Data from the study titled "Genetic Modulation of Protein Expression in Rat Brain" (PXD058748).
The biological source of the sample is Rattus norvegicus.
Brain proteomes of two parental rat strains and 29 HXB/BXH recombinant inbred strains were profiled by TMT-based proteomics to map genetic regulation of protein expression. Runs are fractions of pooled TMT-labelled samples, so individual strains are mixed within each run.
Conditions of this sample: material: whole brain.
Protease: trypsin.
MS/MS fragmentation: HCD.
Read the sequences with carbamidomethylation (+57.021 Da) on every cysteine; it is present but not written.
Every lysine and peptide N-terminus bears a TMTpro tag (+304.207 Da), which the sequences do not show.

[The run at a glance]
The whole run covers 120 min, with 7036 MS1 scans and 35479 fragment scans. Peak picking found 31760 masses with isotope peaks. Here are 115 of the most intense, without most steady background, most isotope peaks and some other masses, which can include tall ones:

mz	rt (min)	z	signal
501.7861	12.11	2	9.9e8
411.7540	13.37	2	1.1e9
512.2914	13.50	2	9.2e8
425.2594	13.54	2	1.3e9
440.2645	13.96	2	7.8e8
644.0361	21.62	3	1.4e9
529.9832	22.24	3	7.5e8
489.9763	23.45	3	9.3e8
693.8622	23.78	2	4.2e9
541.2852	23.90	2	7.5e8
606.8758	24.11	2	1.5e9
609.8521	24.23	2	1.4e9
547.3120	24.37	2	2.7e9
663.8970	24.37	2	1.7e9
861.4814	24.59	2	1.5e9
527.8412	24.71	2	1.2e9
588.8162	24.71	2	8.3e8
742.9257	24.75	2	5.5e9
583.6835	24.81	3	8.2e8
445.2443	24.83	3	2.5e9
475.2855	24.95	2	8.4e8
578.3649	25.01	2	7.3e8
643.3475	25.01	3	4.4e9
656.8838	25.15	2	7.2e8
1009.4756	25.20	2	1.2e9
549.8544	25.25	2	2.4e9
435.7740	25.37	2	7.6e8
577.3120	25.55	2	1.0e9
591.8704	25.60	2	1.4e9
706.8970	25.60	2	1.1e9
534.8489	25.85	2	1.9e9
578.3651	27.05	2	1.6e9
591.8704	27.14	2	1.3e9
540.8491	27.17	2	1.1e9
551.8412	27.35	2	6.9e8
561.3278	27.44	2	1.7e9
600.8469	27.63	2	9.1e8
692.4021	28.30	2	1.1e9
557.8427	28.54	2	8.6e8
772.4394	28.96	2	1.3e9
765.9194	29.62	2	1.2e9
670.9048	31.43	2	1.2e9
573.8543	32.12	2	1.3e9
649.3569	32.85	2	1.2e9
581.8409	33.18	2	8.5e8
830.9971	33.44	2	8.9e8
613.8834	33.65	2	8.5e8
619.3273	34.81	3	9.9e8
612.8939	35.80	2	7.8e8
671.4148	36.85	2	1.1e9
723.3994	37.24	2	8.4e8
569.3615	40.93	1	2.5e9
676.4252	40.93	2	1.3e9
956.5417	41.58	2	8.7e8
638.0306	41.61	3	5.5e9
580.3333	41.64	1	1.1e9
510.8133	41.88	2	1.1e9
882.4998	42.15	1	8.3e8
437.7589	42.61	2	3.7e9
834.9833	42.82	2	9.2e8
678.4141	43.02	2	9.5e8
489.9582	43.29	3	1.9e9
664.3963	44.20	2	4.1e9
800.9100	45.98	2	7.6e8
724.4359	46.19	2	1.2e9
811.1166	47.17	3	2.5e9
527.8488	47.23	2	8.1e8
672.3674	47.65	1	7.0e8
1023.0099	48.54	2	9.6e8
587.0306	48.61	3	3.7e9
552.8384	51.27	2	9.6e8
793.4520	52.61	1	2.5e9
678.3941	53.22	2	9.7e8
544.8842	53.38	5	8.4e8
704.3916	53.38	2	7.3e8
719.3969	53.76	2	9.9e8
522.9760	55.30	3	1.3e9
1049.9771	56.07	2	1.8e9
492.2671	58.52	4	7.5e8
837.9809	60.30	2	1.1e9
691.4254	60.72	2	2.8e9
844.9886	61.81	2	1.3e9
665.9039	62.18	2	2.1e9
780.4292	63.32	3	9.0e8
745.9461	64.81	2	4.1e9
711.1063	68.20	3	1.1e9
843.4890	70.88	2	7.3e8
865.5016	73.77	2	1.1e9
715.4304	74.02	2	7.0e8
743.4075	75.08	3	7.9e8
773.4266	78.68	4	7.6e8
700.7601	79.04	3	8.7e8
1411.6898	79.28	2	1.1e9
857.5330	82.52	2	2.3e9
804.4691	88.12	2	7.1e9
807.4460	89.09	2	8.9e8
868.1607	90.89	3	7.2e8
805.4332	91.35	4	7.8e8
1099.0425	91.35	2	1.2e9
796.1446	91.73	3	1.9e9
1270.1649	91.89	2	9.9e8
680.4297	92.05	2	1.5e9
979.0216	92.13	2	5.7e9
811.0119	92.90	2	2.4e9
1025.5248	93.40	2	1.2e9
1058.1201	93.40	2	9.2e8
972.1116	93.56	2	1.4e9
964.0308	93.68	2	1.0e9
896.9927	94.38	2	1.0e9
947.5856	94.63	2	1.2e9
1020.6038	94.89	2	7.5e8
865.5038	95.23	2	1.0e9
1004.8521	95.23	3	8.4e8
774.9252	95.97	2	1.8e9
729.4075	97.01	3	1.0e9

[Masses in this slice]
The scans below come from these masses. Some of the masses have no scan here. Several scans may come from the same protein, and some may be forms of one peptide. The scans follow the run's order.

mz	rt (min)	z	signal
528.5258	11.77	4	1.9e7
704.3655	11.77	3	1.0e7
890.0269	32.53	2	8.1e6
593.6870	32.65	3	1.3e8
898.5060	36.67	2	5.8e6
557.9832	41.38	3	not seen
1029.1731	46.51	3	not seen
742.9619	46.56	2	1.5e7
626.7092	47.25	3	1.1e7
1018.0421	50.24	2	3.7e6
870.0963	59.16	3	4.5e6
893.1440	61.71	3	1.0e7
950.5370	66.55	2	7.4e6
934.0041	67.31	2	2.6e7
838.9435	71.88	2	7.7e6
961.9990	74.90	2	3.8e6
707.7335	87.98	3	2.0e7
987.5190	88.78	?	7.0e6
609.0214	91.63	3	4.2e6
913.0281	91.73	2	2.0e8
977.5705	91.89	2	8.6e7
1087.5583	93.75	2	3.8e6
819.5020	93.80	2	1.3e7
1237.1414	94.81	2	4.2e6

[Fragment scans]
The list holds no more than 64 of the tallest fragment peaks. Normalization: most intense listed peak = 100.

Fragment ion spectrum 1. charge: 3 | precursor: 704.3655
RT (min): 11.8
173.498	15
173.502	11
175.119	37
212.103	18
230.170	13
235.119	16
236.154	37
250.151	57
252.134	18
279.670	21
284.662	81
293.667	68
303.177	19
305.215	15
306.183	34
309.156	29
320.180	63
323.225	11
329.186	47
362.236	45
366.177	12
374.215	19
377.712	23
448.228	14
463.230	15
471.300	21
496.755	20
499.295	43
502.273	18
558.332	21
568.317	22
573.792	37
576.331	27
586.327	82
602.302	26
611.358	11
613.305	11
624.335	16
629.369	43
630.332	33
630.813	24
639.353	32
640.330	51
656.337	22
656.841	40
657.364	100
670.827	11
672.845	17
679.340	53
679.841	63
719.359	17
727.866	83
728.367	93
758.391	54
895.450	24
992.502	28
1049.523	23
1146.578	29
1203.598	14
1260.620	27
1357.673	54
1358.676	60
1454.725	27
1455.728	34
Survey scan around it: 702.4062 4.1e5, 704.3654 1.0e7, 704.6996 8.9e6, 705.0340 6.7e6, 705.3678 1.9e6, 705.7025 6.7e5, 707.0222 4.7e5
Putative peptide: GHSAPPGGPGPHQQQAGAR 0.99
Protein: Similar to RIKEN cDNA 2010107G23 (Predicted), isoform CRA_a (Fam241b, F7EPJ6)
Peak annotations: 175.12 -> y1, 212.10 -> internal-PGG, 235.12 -> internal-PH, 250.15 -> b2(2+), 252.13 -> internal-PPG, 284.66 -> b3-H2O(2+), 293.67 -> b3(2+), 303.18 -> y3, 305.22 -> tag ion, 309.16 -> internal-PPGG, 320.18 -> b4-H2O(2+), 329.19 -> b4(2+), 362.24 -> b1, 366.18 -> internal-PGGPG, 374.22 -> y4, 377.71 -> b5(2+), 448.23 -> y8(2+), 463.23 -> internal-PPGGPG, 471.30 -> a2, 496.76 -> y9(2+), 499.30 -> b2, 502.27 -> y5, 558.33 -> a3, 568.32 -> b3-H2O, 573.79 -> y11(2+), 586.33 -> b3, 602.30 -> y12(2+), 613.31 -> y6-NH3, 629.37 -> a4, 630.33 -> y6, 630.81 -> y13(2+), 639.35 -> b4-H2O, 657.36 -> b4, 670.83 -> y14-NH3(2+), 679.34 -> y14(2+), 679.84 -> y14(2+) M+1, 719.36 -> y15-NH3(2+), 727.87 -> y15(2+), 728.37 -> y15(2+) M+1, 758.39 -> y7, 895.45 -> y8, 992.50 -> y9, 1049.52 -> y10, 1146.58 -> y11, 1203.60 -> y12, 1260.62 -> y13, 1357.67 -> y14, 1358.68 -> y14 M+1, 1454.73 -> y15, 1455.73 -> y15 M+1

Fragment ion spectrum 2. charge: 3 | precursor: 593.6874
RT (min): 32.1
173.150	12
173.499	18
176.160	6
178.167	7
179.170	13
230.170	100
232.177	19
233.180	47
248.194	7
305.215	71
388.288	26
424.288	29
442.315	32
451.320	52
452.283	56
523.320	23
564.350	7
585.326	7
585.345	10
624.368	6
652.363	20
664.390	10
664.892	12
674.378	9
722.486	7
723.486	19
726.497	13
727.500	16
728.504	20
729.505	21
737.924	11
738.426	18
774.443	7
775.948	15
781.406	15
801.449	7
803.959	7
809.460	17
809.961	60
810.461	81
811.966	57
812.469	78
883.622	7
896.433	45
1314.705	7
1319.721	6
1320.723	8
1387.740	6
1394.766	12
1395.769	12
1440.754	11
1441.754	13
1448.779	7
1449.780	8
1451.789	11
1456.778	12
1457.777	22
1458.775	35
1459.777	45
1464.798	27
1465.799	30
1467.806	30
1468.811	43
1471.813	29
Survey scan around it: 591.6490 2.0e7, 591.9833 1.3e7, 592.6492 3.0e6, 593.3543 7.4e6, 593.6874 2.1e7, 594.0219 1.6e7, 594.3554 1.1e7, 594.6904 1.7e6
Putative peptide: FAEEDKK 0.99
Protein: Endoplasmic reticulum chaperone BiP (Hspa5, P06761)
Peak annotations: 305.22 -> tag ion, 424.29 -> a1, 442.32 -> y2(2+), 451.32 -> y1, 452.28 -> b1, 523.32 -> b2, 564.35 -> y4(2+), 624.37 -> a3, 652.36 -> b3, 664.39 -> y6(2+), 664.89 -> y6(2+) M+1, 781.41 -> b4, 883.62 -> y2, 896.43 -> b5

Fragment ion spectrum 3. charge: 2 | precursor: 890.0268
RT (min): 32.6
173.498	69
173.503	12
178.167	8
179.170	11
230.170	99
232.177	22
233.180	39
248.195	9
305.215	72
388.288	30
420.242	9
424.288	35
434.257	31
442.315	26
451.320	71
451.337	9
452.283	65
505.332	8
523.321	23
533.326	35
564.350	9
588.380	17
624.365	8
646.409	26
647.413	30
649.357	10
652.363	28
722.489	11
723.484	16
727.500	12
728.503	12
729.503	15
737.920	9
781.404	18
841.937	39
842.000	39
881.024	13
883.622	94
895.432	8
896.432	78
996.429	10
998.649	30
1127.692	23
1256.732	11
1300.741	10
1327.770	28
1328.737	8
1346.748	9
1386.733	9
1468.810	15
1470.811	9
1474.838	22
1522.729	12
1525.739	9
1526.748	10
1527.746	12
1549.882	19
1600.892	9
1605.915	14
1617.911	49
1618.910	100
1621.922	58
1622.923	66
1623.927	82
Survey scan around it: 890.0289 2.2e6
Same neutral mass as scan 2, in a different charge state. Recurring here: scan 2's b1, b2, b3, b4, b5, y1, y2 and y4(2+).
Putative peptide: FAEEDKK 0.99
Protein: Endoplasmic reticulum chaperone BiP (Hspa5, P06761)
Peak annotations: 305.22 -> tag ion, 424.29 -> a1, 451.32 -> y1, 452.28 -> b1, 523.32 -> b2, 564.35 -> y4(2+), 624.37 -> a3, 652.36 -> b3, 781.40 -> b4, 881.02 -> parent-H2O(2+), 883.62 -> y2, 896.43 -> b5, 998.65 -> y3, 1127.69 -> y4, 1256.73 -> y5, 1300.74 -> a6, 1327.77 -> y6, 1328.74 -> b6

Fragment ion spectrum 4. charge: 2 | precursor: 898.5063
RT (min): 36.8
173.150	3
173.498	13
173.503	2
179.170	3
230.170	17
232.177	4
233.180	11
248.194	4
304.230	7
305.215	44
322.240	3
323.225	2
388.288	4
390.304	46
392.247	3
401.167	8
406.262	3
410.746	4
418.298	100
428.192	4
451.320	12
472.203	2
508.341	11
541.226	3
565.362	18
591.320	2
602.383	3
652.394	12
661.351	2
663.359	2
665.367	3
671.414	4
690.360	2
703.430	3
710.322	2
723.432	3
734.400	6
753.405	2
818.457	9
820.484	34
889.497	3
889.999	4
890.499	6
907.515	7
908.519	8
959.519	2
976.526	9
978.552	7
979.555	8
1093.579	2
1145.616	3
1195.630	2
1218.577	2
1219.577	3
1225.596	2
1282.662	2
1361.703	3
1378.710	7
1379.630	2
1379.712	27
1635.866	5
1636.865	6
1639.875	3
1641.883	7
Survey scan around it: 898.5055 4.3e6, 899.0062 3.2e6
Putative peptide: LPSTDASPASGGK 0.99
Protein: RAB22A, member RAS oncogene family (Predicted), isoform CRA_b (Rab22a, A0A9K3Y893)
Peak annotations: 305.22 -> tag ion, 390.30 -> a1, 401.17 -> internal-PSTD, 410.75 -> y6(2+), 418.30 -> b1, 451.32 -> y1, 472.20 -> internal-PSTDA, 508.34 -> y2, 565.36 -> y3, 602.38 -> b3, 652.39 -> y4, 703.43 -> b4, 723.43 -> y5, 818.46 -> b5, 820.48 -> y6, 889.50 -> b6, 890.00 -> parent-NH3(2+), 890.50 -> parent-NH3(2+) M+1, 907.52 -> y7, 976.53 -> b7, 978.55 -> y8, 979.56 -> y8 M+1, 1093.58 -> y9, 1378.71 -> y12

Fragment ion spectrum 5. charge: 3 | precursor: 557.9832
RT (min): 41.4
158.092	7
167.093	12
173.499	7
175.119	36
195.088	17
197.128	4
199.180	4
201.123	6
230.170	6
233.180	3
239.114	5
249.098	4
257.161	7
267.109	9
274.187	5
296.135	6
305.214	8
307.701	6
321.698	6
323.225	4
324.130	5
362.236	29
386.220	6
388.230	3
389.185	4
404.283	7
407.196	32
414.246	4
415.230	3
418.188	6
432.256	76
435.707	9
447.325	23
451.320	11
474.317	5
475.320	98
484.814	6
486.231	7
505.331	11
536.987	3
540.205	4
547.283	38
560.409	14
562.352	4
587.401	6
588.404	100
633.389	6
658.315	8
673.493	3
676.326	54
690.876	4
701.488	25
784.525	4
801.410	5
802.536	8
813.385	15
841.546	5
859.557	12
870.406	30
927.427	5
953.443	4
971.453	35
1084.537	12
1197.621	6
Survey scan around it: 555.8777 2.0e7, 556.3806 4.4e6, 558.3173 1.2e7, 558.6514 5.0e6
Putative peptide: GLLLTGHEDGTVR 0.99
Protein: Lethal(2) giant larvae protein homolog 1 (Llgl1, Q8K4K5)
Peak annotations: 158.09 -> y1-NH3, 167.09 -> internal-GH-CO, 175.12 -> y1, 195.09 -> internal-GH, 201.12 -> internal-TV, 239.11 -> internal-HE-CO, 249.10 -> internal-HE-H2O, 257.16 -> y2-NH3, 267.11 -> internal-HE, 274.19 -> y2, 296.14 -> internal-TGH, 305.21 -> tag ion, 324.13 -> internal-GHE, 362.24 -> b1, 407.20 -> y7(2+), 414.25 -> y4-H2O, 415.23 -> y4-NH3, 432.26 -> y4, 435.71 -> y8(2+), 447.33 -> a2, 475.32 -> b2, 486.23 -> y9(2+), 547.28 -> y5, 560.41 -> a3, 588.40 -> b3, 658.32 -> y6-H2O, 673.49 -> a4, 676.33 -> y6, 690.88 -> b11-H2O(2+), 701.49 -> b4, 784.53 -> b5-H2O, 802.54 -> b5, 813.39 -> y7, 841.55 -> b6-H2O, 859.56 -> b6, 870.41 -> y8, 953.44 -> y9-H2O, 971.45 -> y9, 1084.54 -> y10, 1197.62 -> y11

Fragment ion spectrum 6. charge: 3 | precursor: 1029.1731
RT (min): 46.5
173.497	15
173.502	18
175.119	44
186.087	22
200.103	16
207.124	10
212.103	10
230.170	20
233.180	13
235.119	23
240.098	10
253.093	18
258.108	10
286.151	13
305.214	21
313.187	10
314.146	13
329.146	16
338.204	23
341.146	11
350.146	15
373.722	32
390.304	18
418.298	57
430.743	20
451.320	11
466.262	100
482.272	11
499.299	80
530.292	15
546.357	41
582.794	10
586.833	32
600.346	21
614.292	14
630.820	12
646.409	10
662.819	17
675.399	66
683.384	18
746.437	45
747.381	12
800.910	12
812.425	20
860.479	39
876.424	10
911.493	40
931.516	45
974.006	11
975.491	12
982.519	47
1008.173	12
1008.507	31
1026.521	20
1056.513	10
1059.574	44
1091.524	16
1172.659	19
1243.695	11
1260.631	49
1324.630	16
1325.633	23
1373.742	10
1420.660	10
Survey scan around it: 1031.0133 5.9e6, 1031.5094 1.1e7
Putative peptide: LQEANAQLAEQTCPHDVEM[+15.9949]TPVQR 0.99
Protein: Lethal(2) giant larvae protein homolog 1 (Llgl1, Q8K4K5)
Peak annotations: 175.12 -> y1, 186.09 -> internal-AN, 200.10 -> internal-AQ, 207.12 -> internal-PH-CO, 235.12 -> internal-PH, 240.10 -> internal-QE-H2O, 253.09 -> internal-HD, 258.11 -> internal-QE, 286.15 -> y2-NH3, 305.21 -> tag ion, 313.19 -> internal-AQL, 314.15 -> internal-NAQ, 329.15 -> internal-QEA, 350.15 -> internal-PHD, 390.30 -> a1, 418.30 -> b1, 482.27 -> y4-NH3, 499.30 -> y4, 546.36 -> b2, 600.35 -> y5, 614.29 -> y10(2+), 630.82 -> y11-CH4SO(2+), 662.82 -> y11(2+), 675.40 -> b3, 683.38 -> y6-CH4SO, 746.44 -> b4, 747.38 -> y6, 812.43 -> y7-CH4SO, 860.48 -> b5, 876.42 -> y7, 911.49 -> y8-CH4SO, 931.52 -> b6, 975.49 -> y8, 1026.52 -> y9-CH4SO, 1059.57 -> b7, 1172.66 -> b8, 1243.70 -> b9, 1260.63 -> y11-CH4SO, 1324.63 -> y11, 1325.63 -> y11 M+1, 1420.66 -> y12-CH4SO

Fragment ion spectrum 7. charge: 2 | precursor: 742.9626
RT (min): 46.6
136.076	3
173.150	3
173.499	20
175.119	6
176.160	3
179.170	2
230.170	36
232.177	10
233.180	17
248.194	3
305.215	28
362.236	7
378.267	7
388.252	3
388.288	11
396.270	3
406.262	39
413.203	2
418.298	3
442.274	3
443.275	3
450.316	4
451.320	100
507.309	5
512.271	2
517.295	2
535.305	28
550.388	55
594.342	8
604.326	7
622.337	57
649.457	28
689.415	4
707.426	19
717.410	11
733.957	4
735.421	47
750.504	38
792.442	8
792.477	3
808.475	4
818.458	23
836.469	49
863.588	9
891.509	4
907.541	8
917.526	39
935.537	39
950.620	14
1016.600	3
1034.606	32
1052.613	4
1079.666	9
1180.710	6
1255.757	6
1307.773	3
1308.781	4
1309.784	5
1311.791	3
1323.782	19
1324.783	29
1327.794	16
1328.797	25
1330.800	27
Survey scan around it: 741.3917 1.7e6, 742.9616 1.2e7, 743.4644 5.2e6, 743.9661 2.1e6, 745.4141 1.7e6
Putative peptide: TESITVVK 0.99
Protein: Tectonin beta-propeller repeat containing 2 (Tecpr2, A0ABK0LI88)
Peak annotations: 305.22 -> tag ion, 378.27 -> a1, 406.26 -> b1, 451.32 -> y1, 507.31 -> a2, 517.30 -> b2-H2O, 535.31 -> b2, 550.39 -> y2, 594.34 -> a3, 604.33 -> b3-H2O, 622.34 -> b3, 649.46 -> y3, 707.43 -> a4, 717.41 -> b4-H2O, 733.96 -> parent-H2O(2+), 735.42 -> b4, 750.50 -> y4, 808.48 -> a5, 818.46 -> b5-H2O, 836.47 -> b5, 863.59 -> y5, 907.54 -> a6, 917.53 -> b6-H2O, 935.54 -> b6, 950.62 -> y6, 1016.60 -> b7-H2O, 1034.61 -> b7, 1079.67 -> y7

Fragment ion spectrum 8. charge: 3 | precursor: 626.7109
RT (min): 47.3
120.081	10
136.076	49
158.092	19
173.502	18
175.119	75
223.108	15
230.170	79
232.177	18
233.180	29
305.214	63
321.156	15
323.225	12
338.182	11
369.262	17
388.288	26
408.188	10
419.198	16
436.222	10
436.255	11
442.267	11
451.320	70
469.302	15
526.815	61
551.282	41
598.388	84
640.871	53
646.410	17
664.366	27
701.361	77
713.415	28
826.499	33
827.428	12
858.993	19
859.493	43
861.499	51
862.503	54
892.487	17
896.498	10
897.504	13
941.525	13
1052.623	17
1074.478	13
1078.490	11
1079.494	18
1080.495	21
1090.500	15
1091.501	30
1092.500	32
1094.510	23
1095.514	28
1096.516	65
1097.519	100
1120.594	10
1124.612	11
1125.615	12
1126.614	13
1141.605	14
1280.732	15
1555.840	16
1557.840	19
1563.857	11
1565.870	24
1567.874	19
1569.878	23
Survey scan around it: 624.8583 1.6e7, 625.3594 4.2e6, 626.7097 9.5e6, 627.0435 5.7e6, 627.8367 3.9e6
Putative peptide: KAEDIDFK 0.99
Protein: GPI inositol-deacylase (Pgap1, Q765A7)
Peak annotations: 120.08 -> Imm-F, 305.21 -> tag ion, 369.26 -> b1(2+), 451.32 -> y1, 469.30 -> b3(2+), 526.82 -> b4(2+), 598.39 -> y2, 640.87 -> b6(2+), 713.42 -> y3, 826.50 -> y4, 941.53 -> y5, 1052.62 -> b4, 1141.61 -> y7, 1280.73 -> b6

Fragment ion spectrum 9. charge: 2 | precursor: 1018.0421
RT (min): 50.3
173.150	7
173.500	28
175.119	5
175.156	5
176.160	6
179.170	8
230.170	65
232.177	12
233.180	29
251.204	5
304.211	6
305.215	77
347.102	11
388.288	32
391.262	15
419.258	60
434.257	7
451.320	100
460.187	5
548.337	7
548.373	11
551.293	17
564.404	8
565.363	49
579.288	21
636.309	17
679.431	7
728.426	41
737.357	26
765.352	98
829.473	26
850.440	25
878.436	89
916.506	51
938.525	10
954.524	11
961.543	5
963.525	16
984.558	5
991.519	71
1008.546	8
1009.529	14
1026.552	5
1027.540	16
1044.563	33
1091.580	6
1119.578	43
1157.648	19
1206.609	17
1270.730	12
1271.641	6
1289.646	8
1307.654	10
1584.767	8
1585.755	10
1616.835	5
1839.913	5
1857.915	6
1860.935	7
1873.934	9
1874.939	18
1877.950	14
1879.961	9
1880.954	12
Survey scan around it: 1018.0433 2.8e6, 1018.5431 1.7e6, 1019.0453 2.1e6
Putative peptide: NCGELLQSTYNK 0.99
Protein: Small ribosomal subunit protein mS29 (Dap3, A0A0G2K264)
Peak annotations: 305.22 -> tag ion, 347.10 -> internal-CGE, 391.26 -> a1, 419.26 -> b1, 451.32 -> y1, 460.19 -> internal-CGEL, 548.34 -> y2-NH3, 551.29 -> a2, 565.36 -> y2, 579.29 -> b2, 636.31 -> b3, 728.43 -> y3, 737.36 -> a4, 765.35 -> b4, 829.47 -> y4, 850.44 -> a5, 878.44 -> b5, 916.51 -> y5, 963.53 -> a6, 991.52 -> b6, 1009.53 -> parent-NH3(2+), 1026.55 -> y6-H2O, 1027.54 -> y6-NH3, 1044.56 -> y6, 1091.58 -> a7, 1119.58 -> b7, 1157.65 -> y7, 1206.61 -> b8, 1270.73 -> y8, 1289.65 -> b9-H2O, 1307.65 -> b9, 1584.77 -> b11, 1616.84 -> y11

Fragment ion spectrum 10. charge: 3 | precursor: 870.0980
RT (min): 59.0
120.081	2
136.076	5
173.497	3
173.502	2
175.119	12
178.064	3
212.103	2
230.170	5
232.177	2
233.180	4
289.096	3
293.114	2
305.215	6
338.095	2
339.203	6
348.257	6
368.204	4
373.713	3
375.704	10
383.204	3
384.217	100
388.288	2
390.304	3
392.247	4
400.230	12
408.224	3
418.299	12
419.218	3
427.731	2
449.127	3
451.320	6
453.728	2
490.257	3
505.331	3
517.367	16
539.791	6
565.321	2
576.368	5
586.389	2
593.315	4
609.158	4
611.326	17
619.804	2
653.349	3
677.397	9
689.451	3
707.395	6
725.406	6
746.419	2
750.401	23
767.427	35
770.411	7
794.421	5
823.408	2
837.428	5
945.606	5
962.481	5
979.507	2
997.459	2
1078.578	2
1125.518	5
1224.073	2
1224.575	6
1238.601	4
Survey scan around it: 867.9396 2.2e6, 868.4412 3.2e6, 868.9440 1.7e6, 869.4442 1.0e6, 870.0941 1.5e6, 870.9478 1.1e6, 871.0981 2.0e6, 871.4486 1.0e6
Putative peptide: LVCCCQLYEVPDPNRPQR 0.99
Protein: IQ motif and Sec7 domain ArfGEF 2 (Iqsec2, A0A8I6GKX8)
Peak annotations: 136.08 -> Imm-Y, 175.12 -> y1, 212.10 -> internal-PN, 289.10 -> internal-CQ, 293.11 -> internal-YE, 305.22 -> tag ion, 368.20 -> internal-PNR, 375.70 -> y6-NH3(2+), 383.20 -> y3-NH3, 384.22 -> y6(2+), 390.30 -> a1, 400.23 -> y3, 418.30 -> b1, 449.13 -> internal-CCQ, 490.26 -> y8(2+), 517.37 -> b2, 539.79 -> y9(2+), 593.32 -> internal-PNRPQ, 609.16 -> internal-CCCQ, 653.35 -> y5-NH3, 677.40 -> b3, 750.40 -> y6-NH3, 767.43 -> y6, 837.43 -> b4, 962.48 -> y8-NH3, 979.51 -> y8, 997.46 -> b5, 1078.58 -> y9, 1125.52 -> b6, 1238.60 -> b7

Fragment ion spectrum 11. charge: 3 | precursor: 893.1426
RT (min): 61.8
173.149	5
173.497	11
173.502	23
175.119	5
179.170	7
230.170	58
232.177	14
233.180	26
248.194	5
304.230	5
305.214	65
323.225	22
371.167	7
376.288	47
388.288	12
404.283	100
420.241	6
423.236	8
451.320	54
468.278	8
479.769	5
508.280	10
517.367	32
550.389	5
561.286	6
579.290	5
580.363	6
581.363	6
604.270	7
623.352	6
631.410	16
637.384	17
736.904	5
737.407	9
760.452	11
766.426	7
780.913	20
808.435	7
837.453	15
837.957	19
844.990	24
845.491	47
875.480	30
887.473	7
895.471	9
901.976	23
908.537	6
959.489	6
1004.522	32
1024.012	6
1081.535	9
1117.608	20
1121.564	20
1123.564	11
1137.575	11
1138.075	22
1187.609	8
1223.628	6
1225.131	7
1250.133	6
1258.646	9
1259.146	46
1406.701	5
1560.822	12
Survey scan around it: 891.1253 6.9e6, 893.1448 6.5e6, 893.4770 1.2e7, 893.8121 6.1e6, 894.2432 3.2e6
Putative peptide: VLNEDELPSVRPEEEGEK 0.99
Protein: Chromodomain-helicase-DNA-binding protein 8 (Chd8, Q9JIX5)
Peak annotations: 305.21 -> tag ion, 376.29 -> a1, 404.28 -> b1, 451.32 -> y1, 517.37 -> b2, 561.29 -> y7(2+), 580.36 -> y2, 631.41 -> b3, 637.38 -> y3, 760.45 -> b4, 766.43 -> y4, 780.91 -> y11(2+), 837.45 -> y12(2+), 837.96 -> y12(2+) M+1, 875.48 -> b5, 887.47 -> parent-NH3(3+), 895.47 -> y5, 901.98 -> y13(2+), 959.49 -> y14(2+), 1004.52 -> b6, 1024.01 -> y15(2+), 1117.61 -> b7, 1121.56 -> y7, 1137.58 -> y17(2+), 1138.08 -> y17(2+) M+1, 1560.82 -> y11

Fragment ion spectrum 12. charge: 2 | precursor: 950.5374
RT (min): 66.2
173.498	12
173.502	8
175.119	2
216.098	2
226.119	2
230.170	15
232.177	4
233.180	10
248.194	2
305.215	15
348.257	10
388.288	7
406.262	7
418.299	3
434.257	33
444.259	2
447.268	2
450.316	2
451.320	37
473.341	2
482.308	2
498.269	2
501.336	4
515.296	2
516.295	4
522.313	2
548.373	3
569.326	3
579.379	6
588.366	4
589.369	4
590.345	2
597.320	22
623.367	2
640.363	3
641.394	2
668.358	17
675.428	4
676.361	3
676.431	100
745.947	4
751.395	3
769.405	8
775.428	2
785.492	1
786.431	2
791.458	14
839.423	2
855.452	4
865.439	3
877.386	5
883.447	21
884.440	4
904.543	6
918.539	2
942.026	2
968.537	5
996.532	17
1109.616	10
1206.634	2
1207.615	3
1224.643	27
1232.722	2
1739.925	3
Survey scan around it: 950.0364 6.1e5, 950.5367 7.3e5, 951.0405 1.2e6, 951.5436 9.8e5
Putative peptide: EYATNLLDPQK 0.99
Protein: Solute carrier family 43, member 1 (Slc43a1, A0A8I6A4J7)
Peak annotations: 216.10 -> internal-TN, 226.12 -> internal-PQ, 305.22 -> tag ion, 406.26 -> a1, 434.26 -> b1, 444.26 -> y5-NH3(2+), 451.32 -> y1, 569.33 -> a2, 579.38 -> y2, 597.32 -> b2, 640.36 -> a3, 668.36 -> b3, 676.43 -> y3, 751.40 -> b4-H2O, 769.41 -> b4, 791.46 -> y4, 855.45 -> a5, 865.44 -> b5-H2O, 883.45 -> b5, 904.54 -> y5, 942.03 -> parent-NH3(2+), 968.54 -> a6, 996.53 -> b6, 1109.62 -> b7, 1206.63 -> b8-H2O, 1207.62 -> b8-NH3, 1224.64 -> b8, 1232.72 -> y8

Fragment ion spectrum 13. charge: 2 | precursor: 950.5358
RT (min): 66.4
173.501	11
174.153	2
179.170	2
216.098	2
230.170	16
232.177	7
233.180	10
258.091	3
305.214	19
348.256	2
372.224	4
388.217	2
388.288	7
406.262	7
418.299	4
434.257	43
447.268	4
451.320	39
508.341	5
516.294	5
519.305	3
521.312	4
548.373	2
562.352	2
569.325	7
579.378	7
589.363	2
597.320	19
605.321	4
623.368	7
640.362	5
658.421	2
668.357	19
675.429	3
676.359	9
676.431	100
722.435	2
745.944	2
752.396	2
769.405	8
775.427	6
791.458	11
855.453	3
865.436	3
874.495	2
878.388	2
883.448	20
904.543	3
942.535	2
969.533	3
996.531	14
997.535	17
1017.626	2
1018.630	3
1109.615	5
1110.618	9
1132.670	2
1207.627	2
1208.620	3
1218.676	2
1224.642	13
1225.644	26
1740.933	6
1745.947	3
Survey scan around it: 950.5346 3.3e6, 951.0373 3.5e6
Same precursor as scan 12 and at about the same time. Shared peaks include scan 12's b6, b7, b8, y1, y2, y3, y4 and y5.
Putative peptide: EYATNLLDPQK 0.99
Protein: Solute carrier family 43, member 1 (Slc43a1, A0A8I6A4J7)
Peak annotations: 216.10 -> internal-TN, 305.21 -> tag ion, 406.26 -> a1, 434.26 -> b1, 451.32 -> y1, 562.35 -> y2-NH3, 569.33 -> a2, 579.38 -> y2, 597.32 -> b2, 640.36 -> a3, 658.42 -> y3-H2O, 668.36 -> b3, 676.43 -> y3, 769.41 -> b4, 791.46 -> y4, 855.45 -> a5, 865.44 -> b5-H2O, 883.45 -> b5, 904.54 -> y5, 996.53 -> b6, 997.54 -> b6 M+1, 1017.63 -> y6, 1109.62 -> b7, 1207.63 -> b8-NH3, 1224.64 -> b8

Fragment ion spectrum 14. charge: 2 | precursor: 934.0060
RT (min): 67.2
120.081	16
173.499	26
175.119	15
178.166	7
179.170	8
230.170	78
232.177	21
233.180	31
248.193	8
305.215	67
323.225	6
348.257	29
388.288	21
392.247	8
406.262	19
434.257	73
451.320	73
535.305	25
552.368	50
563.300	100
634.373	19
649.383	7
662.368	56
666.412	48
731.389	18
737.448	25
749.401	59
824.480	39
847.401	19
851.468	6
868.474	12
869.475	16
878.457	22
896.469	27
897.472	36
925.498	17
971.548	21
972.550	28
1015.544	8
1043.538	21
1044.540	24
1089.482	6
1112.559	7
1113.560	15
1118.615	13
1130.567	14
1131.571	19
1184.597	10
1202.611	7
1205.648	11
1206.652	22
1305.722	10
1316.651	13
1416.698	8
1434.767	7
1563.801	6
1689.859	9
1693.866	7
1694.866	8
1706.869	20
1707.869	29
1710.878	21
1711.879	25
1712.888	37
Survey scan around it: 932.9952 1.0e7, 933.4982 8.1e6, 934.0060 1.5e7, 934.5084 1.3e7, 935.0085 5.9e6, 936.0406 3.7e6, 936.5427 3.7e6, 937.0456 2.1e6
Putative peptide: EEVSFFSANTK 0.99
Protein: Phosphoinositide phospholipase C (Plcl2, F1M324)
Peak annotations: 120.08 -> Imm-F, 305.22 -> tag ion, 406.26 -> a1, 434.26 -> b1, 451.32 -> y1, 535.31 -> a2, 552.37 -> y2, 563.30 -> b2, 634.37 -> a3, 649.38 -> y3-NH3, 662.37 -> b3, 666.41 -> y3, 731.39 -> b4-H2O, 737.45 -> y4, 749.40 -> b4, 824.48 -> y5, 868.47 -> a5, 878.46 -> b5-H2O, 896.47 -> b5, 925.50 -> parent-NH3(2+), 971.55 -> y6, 1015.54 -> a6, 1043.54 -> b6, 1044.54 -> b6 M+1, 1112.56 -> b7-H2O, 1118.62 -> y7, 1130.57 -> b7, 1131.57 -> b7 M+1, 1205.65 -> y8, 1416.70 -> b10

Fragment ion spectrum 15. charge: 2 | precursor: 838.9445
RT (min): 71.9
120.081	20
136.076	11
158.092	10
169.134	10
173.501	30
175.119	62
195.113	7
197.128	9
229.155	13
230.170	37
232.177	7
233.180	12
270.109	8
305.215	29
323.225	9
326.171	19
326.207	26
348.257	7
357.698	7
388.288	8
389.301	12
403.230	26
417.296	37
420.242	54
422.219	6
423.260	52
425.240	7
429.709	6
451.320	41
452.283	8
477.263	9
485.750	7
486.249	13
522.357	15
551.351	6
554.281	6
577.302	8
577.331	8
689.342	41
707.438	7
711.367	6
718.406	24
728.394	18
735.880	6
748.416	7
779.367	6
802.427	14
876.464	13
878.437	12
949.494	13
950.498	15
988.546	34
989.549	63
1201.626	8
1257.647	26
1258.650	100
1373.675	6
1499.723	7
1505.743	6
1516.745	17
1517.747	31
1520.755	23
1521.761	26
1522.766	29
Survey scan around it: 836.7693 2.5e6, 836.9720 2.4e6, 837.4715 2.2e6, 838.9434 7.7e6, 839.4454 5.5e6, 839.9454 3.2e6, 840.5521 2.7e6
Putative peptide: DGPDIFPVEVER 0.99
Protein: Spen family transcriptional repressor (Spen, F1M816)
Peak annotations: 120.08 -> Imm-F, 158.09 -> y1-NH3, 175.12 -> y1, 270.11 -> internal-GPD, 305.22 -> tag ion, 326.17 -> internal-PDI, 403.23 -> y3, 420.24 -> b1, 425.24 -> internal-PVEV, 477.26 -> b2, 554.28 -> internal-PVEVE, 689.34 -> b4, 711.37 -> y6-NH3, 728.39 -> y6, 802.43 -> b5, 949.49 -> b6, 950.50 -> b6 M+1, 988.55 -> y8, 1257.65 -> y11

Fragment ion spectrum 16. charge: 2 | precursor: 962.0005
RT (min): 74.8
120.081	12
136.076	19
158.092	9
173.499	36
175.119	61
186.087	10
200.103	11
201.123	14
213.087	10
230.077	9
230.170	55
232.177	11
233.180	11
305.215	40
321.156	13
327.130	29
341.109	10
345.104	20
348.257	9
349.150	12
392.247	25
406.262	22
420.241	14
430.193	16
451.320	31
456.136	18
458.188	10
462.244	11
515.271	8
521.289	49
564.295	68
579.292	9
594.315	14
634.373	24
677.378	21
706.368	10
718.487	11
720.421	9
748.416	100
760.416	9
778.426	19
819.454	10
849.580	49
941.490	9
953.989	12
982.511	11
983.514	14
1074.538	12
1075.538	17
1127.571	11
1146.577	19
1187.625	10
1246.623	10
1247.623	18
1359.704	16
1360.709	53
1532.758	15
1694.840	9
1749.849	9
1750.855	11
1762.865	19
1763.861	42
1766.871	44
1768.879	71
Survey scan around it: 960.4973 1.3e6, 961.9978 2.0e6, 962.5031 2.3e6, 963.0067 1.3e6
Putative peptide: SGDITYGQFAQLYR 0.90
Protein: 1-phosphatidylinositol 4,5-bisphosphate phosphodiesterase gamma-1 (Plcg1, P10686)
Peak annotations: 120.08 -> Imm-F, 136.08 -> Imm-Y, 158.09 -> y1-NH3, 175.12 -> y1, 305.22 -> tag ion, 321.16 -> y2-NH3, 349.15 -> internal-YGQ, 392.25 -> b1, 564.30 -> b3, 677.38 -> b4, 760.42 -> b5-H2O, 778.43 -> b5, 941.49 -> b6, 982.51 -> y8, 1246.62 -> y10, 1359.70 -> y11

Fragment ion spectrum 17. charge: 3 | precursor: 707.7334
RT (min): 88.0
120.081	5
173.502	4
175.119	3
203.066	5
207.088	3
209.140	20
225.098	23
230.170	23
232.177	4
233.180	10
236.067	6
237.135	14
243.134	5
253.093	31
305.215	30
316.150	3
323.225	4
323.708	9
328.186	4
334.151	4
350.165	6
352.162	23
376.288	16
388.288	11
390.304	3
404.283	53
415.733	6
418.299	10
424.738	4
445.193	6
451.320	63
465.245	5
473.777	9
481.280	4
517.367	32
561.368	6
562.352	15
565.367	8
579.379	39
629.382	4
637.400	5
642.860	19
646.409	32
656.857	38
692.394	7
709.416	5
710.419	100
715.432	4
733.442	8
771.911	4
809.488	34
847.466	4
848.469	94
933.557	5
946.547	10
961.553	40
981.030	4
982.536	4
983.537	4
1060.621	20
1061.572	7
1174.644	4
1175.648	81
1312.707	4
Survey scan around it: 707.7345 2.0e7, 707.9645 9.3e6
Putative peptide: VLESDLVDHVMQK 0.99
Protein: eIF-2-alpha kinase GCN2 (Eif2ak4, D4A7V9)
Peak annotations: 203.07 -> internal-SD, 209.14 -> internal-HV-CO, 225.10 -> internal-DH-CO, 237.14 -> internal-HV, 243.13 -> internal-LE, 253.09 -> internal-DH, 305.22 -> tag ion, 316.15 -> internal-SDL, 328.19 -> internal-DLV, 352.16 -> internal-VDH, 376.29 -> a1, 404.28 -> b1, 445.19 -> internal-LESD, 451.32 -> y1, 465.25 -> internal-LVDH, 473.78 -> y5(2+), 517.37 -> b2, 561.37 -> y2-H2O, 562.35 -> y2-NH3, 579.38 -> y2, 646.41 -> b3, 656.86 -> b9(2+), 710.42 -> y3, 715.43 -> b4-H2O, 733.44 -> b4, 771.91 -> b11(2+), 809.49 -> y4, 848.47 -> b5, 933.56 -> a6, 946.55 -> y5, 961.55 -> b6, 1060.62 -> b7, 1061.57 -> y6, 1175.65 -> b8, 1312.71 -> b9

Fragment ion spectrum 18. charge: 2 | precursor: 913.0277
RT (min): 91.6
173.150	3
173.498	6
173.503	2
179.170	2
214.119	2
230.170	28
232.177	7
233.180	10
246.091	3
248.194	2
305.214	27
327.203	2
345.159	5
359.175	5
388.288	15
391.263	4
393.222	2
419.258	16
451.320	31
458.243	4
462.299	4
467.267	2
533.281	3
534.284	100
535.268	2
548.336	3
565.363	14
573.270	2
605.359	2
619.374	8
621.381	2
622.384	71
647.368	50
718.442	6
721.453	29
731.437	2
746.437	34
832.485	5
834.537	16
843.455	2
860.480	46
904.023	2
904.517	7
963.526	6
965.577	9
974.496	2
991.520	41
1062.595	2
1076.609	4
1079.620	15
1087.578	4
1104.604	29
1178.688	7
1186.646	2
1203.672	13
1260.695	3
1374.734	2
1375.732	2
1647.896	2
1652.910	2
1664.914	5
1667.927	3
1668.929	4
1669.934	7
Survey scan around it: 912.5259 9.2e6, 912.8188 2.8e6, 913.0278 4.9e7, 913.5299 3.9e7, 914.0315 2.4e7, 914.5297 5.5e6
Putative peptide: NDIVNMLVGNK 0.99
Protein: Ras-related protein Rab-18 (Rab18, Q5EB77)
Peak annotations: 214.12 -> internal-VN, 246.09 -> internal-NM, 305.21 -> tag ion, 327.20 -> internal-IVN, 345.16 -> internal-VNM, 359.18 -> internal-NML, 391.26 -> a1, 419.26 -> b1, 451.32 -> y1, 458.24 -> internal-IVNM, 534.28 -> b2, 548.34 -> y2-NH3, 565.36 -> y2, 605.36 -> y3-NH3, 619.37 -> a3, 622.38 -> y3, 647.37 -> b3, 718.44 -> a4, 721.45 -> y4, 746.44 -> b4, 832.49 -> a5, 834.54 -> y5, 843.46 -> b5-NH3, 860.48 -> b5, 904.02 -> parent-H2O(2+), 904.52 -> parent-NH3(2+), 963.53 -> a6, 965.58 -> y6, 974.50 -> b6-NH3, 991.52 -> b6, 1062.60 -> y7-NH3, 1076.61 -> a7, 1079.62 -> y7, 1087.58 -> b7-NH3, 1104.60 -> b7, 1178.69 -> y8, 1186.65 -> b8-NH3, 1203.67 -> b8, 1260.70 -> b9, 1374.73 -> b10, 1375.73 -> b10 M+1

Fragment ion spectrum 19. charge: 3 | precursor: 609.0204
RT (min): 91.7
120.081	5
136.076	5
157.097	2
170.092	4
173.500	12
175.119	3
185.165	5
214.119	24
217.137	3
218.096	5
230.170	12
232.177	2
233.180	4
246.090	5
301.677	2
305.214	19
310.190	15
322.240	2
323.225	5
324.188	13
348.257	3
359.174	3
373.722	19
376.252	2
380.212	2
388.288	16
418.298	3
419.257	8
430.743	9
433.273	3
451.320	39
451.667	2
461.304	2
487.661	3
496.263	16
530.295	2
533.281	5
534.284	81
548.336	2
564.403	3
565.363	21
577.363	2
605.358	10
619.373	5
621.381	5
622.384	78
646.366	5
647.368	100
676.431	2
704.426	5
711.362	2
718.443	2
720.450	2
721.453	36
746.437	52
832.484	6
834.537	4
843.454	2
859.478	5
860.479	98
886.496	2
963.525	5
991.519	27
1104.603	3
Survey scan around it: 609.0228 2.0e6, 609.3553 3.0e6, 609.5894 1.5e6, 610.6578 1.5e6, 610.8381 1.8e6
Same neutral mass as scan 18, in a different charge state and at about the same time. Shared peaks include scan 18's b5, b6, b7, y1, y2, y3, y4 and y5.
Putative peptide: NDIVNMLVGNK 0.99
Protein: Ras-related protein Rab-18 (Rab18, Q5EB77)
Peak annotations: 157.10 -> internal-VG, 214.12 -> internal-VN, 218.10 -> internal-NM-CO, 246.09 -> internal-NM, 305.21 -> tag ion, 359.17 -> internal-NML, 419.26 -> b1, 451.32 -> y1, 534.28 -> b2, 548.34 -> y2-NH3, 565.36 -> y2, 605.36 -> y3-NH3, 619.37 -> a3, 622.38 -> y3, 647.37 -> b3, 704.43 -> y4-NH3, 718.44 -> a4, 721.45 -> y4, 746.44 -> b4, 832.48 -> a5, 834.54 -> y5, 843.45 -> b5-NH3, 860.48 -> b5, 963.53 -> a6, 991.52 -> b6, 1104.60 -> b7

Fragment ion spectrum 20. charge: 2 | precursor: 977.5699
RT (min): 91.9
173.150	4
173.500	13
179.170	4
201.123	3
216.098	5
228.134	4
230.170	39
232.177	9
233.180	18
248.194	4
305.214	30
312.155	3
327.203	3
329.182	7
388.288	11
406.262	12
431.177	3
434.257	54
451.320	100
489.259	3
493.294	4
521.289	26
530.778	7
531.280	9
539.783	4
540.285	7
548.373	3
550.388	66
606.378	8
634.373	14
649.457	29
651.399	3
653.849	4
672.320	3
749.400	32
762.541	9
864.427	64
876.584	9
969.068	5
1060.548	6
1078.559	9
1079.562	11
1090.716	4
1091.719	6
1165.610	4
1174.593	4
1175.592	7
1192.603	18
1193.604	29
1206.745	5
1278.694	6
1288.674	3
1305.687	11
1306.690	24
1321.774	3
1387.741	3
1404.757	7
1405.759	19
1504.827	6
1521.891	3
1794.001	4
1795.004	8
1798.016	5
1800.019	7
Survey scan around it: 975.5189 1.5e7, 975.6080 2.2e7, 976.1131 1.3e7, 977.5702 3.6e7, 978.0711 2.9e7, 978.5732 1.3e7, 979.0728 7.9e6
Putative peptide: ESLDDLTNLVVK 0.99
Protein: Insulin-degrading enzyme (Ide, P35559)
Peak annotations: 201.12 -> internal-SL, 216.10 -> internal-TN, 228.13 -> internal-NL, 305.21 -> tag ion, 327.20 -> internal-NLV, 329.18 -> internal-LTN, 406.26 -> a1, 431.18 -> internal-SLDD, 434.26 -> b1, 451.32 -> y1, 493.29 -> a2, 521.29 -> b2, 550.39 -> y2, 606.38 -> a3, 634.37 -> b3, 649.46 -> y3, 749.40 -> b4, 762.54 -> y4, 864.43 -> b5, 876.58 -> y5, 1060.55 -> b7-H2O, 1078.56 -> b7, 1079.56 -> b7 M+1, 1090.72 -> y7, 1174.59 -> b8-H2O, 1192.60 -> b8, 1305.69 -> b9, 1404.76 -> b10

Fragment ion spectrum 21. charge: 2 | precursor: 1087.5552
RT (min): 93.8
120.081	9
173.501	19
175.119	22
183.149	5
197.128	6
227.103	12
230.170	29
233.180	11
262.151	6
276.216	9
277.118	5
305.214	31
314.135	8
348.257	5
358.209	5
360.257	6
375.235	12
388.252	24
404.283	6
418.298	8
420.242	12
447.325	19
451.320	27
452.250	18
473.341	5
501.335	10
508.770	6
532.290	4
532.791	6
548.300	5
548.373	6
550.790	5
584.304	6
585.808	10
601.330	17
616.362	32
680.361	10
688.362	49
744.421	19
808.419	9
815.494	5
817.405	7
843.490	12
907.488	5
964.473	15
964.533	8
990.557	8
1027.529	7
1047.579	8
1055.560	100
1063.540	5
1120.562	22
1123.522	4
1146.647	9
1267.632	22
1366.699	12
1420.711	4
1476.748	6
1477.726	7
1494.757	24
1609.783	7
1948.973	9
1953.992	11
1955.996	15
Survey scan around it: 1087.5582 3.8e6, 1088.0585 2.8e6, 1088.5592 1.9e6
Putative peptide: M[+15.9949]IDQVFGVFESPELSR 0.99
Protein: Centrosomal protein 170B (Cep170b, D4A1G8)
Peak annotations: 120.08 -> Imm-F, 175.12 -> y1, 262.15 -> y2, 305.21 -> tag ion, 314.14 -> internal-ESP, 358.21 -> y3-NH3, 375.24 -> y3, 452.25 -> b1, 501.34 -> b2-CH4SO, 584.30 -> y5-NH3, 601.33 -> y5, 616.36 -> b3-CH4SO, 680.36 -> b3, 688.36 -> y6, 744.42 -> b4-CH4SO, 808.42 -> b4, 817.41 -> y7, 843.49 -> b5-CH4SO, 907.49 -> b5, 964.47 -> y8, 990.56 -> b6-CH4SO, 1047.58 -> b7-CH4SO, 1055.56 -> parent-CH4SO(2+), 1063.54 -> y9, 1120.56 -> y10, 1146.65 -> b8-CH4SO, 1267.63 -> y11, 1366.70 -> y12, 1476.75 -> y13-H2O, 1477.73 -> y13-NH3, 1494.76 -> y13, 1609.78 -> y14

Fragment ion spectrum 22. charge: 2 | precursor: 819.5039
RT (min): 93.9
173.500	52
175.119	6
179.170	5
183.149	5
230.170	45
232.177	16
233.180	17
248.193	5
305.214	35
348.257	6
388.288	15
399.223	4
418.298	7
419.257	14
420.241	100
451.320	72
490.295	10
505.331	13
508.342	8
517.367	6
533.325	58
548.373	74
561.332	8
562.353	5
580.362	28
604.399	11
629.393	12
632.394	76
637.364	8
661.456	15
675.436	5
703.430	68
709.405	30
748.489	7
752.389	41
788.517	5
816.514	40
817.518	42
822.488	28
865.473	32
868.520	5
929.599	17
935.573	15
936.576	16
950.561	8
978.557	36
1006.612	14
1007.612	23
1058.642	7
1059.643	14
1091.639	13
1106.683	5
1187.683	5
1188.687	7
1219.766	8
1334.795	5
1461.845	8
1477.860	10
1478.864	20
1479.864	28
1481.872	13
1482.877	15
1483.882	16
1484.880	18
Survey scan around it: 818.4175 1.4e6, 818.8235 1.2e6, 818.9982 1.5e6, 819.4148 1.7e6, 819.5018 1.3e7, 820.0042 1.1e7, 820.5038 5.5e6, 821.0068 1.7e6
Putative peptide: DLVAILEEK 0.99
Protein: Pleckstrin homology and RhoGEF domain containing G1 (Plekhg1, A0ABK0LJM1)
Peak annotations: 305.21 -> tag ion, 420.24 -> b1, 451.32 -> y1, 505.33 -> a2, 533.33 -> b2, 562.35 -> y2-H2O, 580.36 -> y2, 604.40 -> a3, 632.39 -> b3, 675.44 -> a4, 703.43 -> b4, 709.41 -> y3, 788.52 -> a5, 816.51 -> b5, 822.49 -> y4, 929.60 -> b6, 935.57 -> y5, 936.58 -> y5 M+1, 1006.61 -> y6, 1058.64 -> b7, 1187.68 -> b8
Probably co-isolated: NAFDLLLPK (2+, m/z 820.01): 490.30 -> b2, 548.37 -> y2, 637.36 -> b3, 661.46 -> y3, 752.39 -> b4, 865.47 -> b5, 978.56 -> b6, 1091.64 -> b7, 1188.69 -> b8

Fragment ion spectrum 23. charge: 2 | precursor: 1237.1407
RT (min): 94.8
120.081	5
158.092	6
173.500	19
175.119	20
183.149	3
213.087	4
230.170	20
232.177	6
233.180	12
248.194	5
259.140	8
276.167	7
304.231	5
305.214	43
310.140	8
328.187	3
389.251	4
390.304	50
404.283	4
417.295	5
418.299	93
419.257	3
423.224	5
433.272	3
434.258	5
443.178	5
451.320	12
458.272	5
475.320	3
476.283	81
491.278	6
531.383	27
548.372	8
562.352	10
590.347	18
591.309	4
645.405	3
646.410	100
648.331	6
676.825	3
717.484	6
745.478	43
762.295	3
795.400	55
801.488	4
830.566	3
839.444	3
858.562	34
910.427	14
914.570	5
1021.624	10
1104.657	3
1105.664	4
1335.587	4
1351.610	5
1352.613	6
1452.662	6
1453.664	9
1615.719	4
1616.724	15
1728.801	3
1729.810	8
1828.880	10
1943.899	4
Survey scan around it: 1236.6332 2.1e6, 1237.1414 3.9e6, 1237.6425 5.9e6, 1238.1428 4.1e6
Putative peptide: IIDVIYTNPTEDFGDSLTR 0.99
Protein: ATP-binding cassette sub-family B member 10, mitochondrial (Abcb10, Q5FVL8)
Peak annotations: 120.08 -> Imm-F, 158.09 -> y1-NH3, 175.12 -> y1, 259.14 -> y2-NH3, 276.17 -> y2, 305.21 -> tag ion, 328.19 -> internal-IDV, 389.25 -> y3, 390.30 -> a1, 418.30 -> b1, 443.18 -> internal-PTED, 458.27 -> y4-H2O, 476.28 -> y4, 531.38 -> b2, 591.31 -> y5, 646.41 -> b3, 648.33 -> y6, 717.48 -> a4, 745.48 -> b4, 795.40 -> y7, 830.57 -> a5, 858.56 -> b5, 910.43 -> y8, 1021.62 -> b6, 1104.66 -> b7-H2O, 1105.66 -> b7-H2O M+1, 1351.61 -> y12, 1352.61 -> y12 M+1, 1452.66 -> y13, 1453.66 -> y13 M+1, 1615.72 -> y14, 1728.80 -> y15

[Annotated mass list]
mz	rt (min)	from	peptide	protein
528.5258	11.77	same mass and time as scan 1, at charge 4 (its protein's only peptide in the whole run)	GHSAPPGGPGPHQQQAGAR	Fam241b (rests on one peptide)
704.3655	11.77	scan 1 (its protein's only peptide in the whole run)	GHSAPPGGPGPHQQQAGAR	Fam241b (rests on one peptide)
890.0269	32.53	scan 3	FAEEDKK	Hspa5
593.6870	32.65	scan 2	FAEEDKK	Hspa5
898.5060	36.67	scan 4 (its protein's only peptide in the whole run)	LPSTDASPASGGK	Rab22a (rests on one peptide)
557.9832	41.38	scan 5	GLLLTGHEDGTVR	Llgl1
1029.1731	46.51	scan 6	LQEANAQLAEQTCPHDVEM[+15.9949]TPVQR	Llgl1
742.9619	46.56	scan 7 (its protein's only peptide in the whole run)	TESITVVK	Tecpr2 (rests on one peptide)
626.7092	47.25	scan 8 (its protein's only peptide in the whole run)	KAEDIDFK	Pgap1 (rests on one peptide)
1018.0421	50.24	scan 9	NCGELLQSTYNK	Dap3
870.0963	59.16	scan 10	LVCCCQLYEVPDPNRPQR	Iqsec2
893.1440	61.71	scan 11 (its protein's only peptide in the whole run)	VLNEDELPSVRPEEEGEK	Chd8 (rests on one peptide)
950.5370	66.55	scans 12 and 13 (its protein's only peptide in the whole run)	EYATNLLDPQK	Slc43a1 (rests on one peptide)
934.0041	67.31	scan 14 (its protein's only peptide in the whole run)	EEVSFFSANTK	Plcl2 (rests on one peptide)
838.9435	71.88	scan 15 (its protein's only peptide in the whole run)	DGPDIFPVEVER	Spen (rests on one peptide)
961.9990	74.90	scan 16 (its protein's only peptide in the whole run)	SGDITYGQFAQLYR	Plcg1 (rests on one peptide)
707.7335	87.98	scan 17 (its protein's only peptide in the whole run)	VLESDLVDHVMQK	Eif2ak4 (rests on one peptide)
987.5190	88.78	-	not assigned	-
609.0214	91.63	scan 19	NDIVNMLVGNK	Rab18
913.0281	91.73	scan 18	NDIVNMLVGNK	Rab18
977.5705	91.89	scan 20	ESLDDLTNLVVK	Ide
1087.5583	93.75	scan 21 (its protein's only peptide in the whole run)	M[+15.9949]IDQVFGVFESPELSR	Cep170b (rests on one peptide)
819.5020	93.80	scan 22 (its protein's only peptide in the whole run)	DLVAILEEK	Plekhg1 (rests on one peptide)
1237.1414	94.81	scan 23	IIDVIYTNPTEDFGDSLTR	Abcb10

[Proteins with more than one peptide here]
- Scans 5 and 6: 2 peptides of Lethal(2) giant larvae protein homolog 1 (Llgl1, Q8K4K5). These scans cover residues 445-457 and 684-707 of its 1036 residues.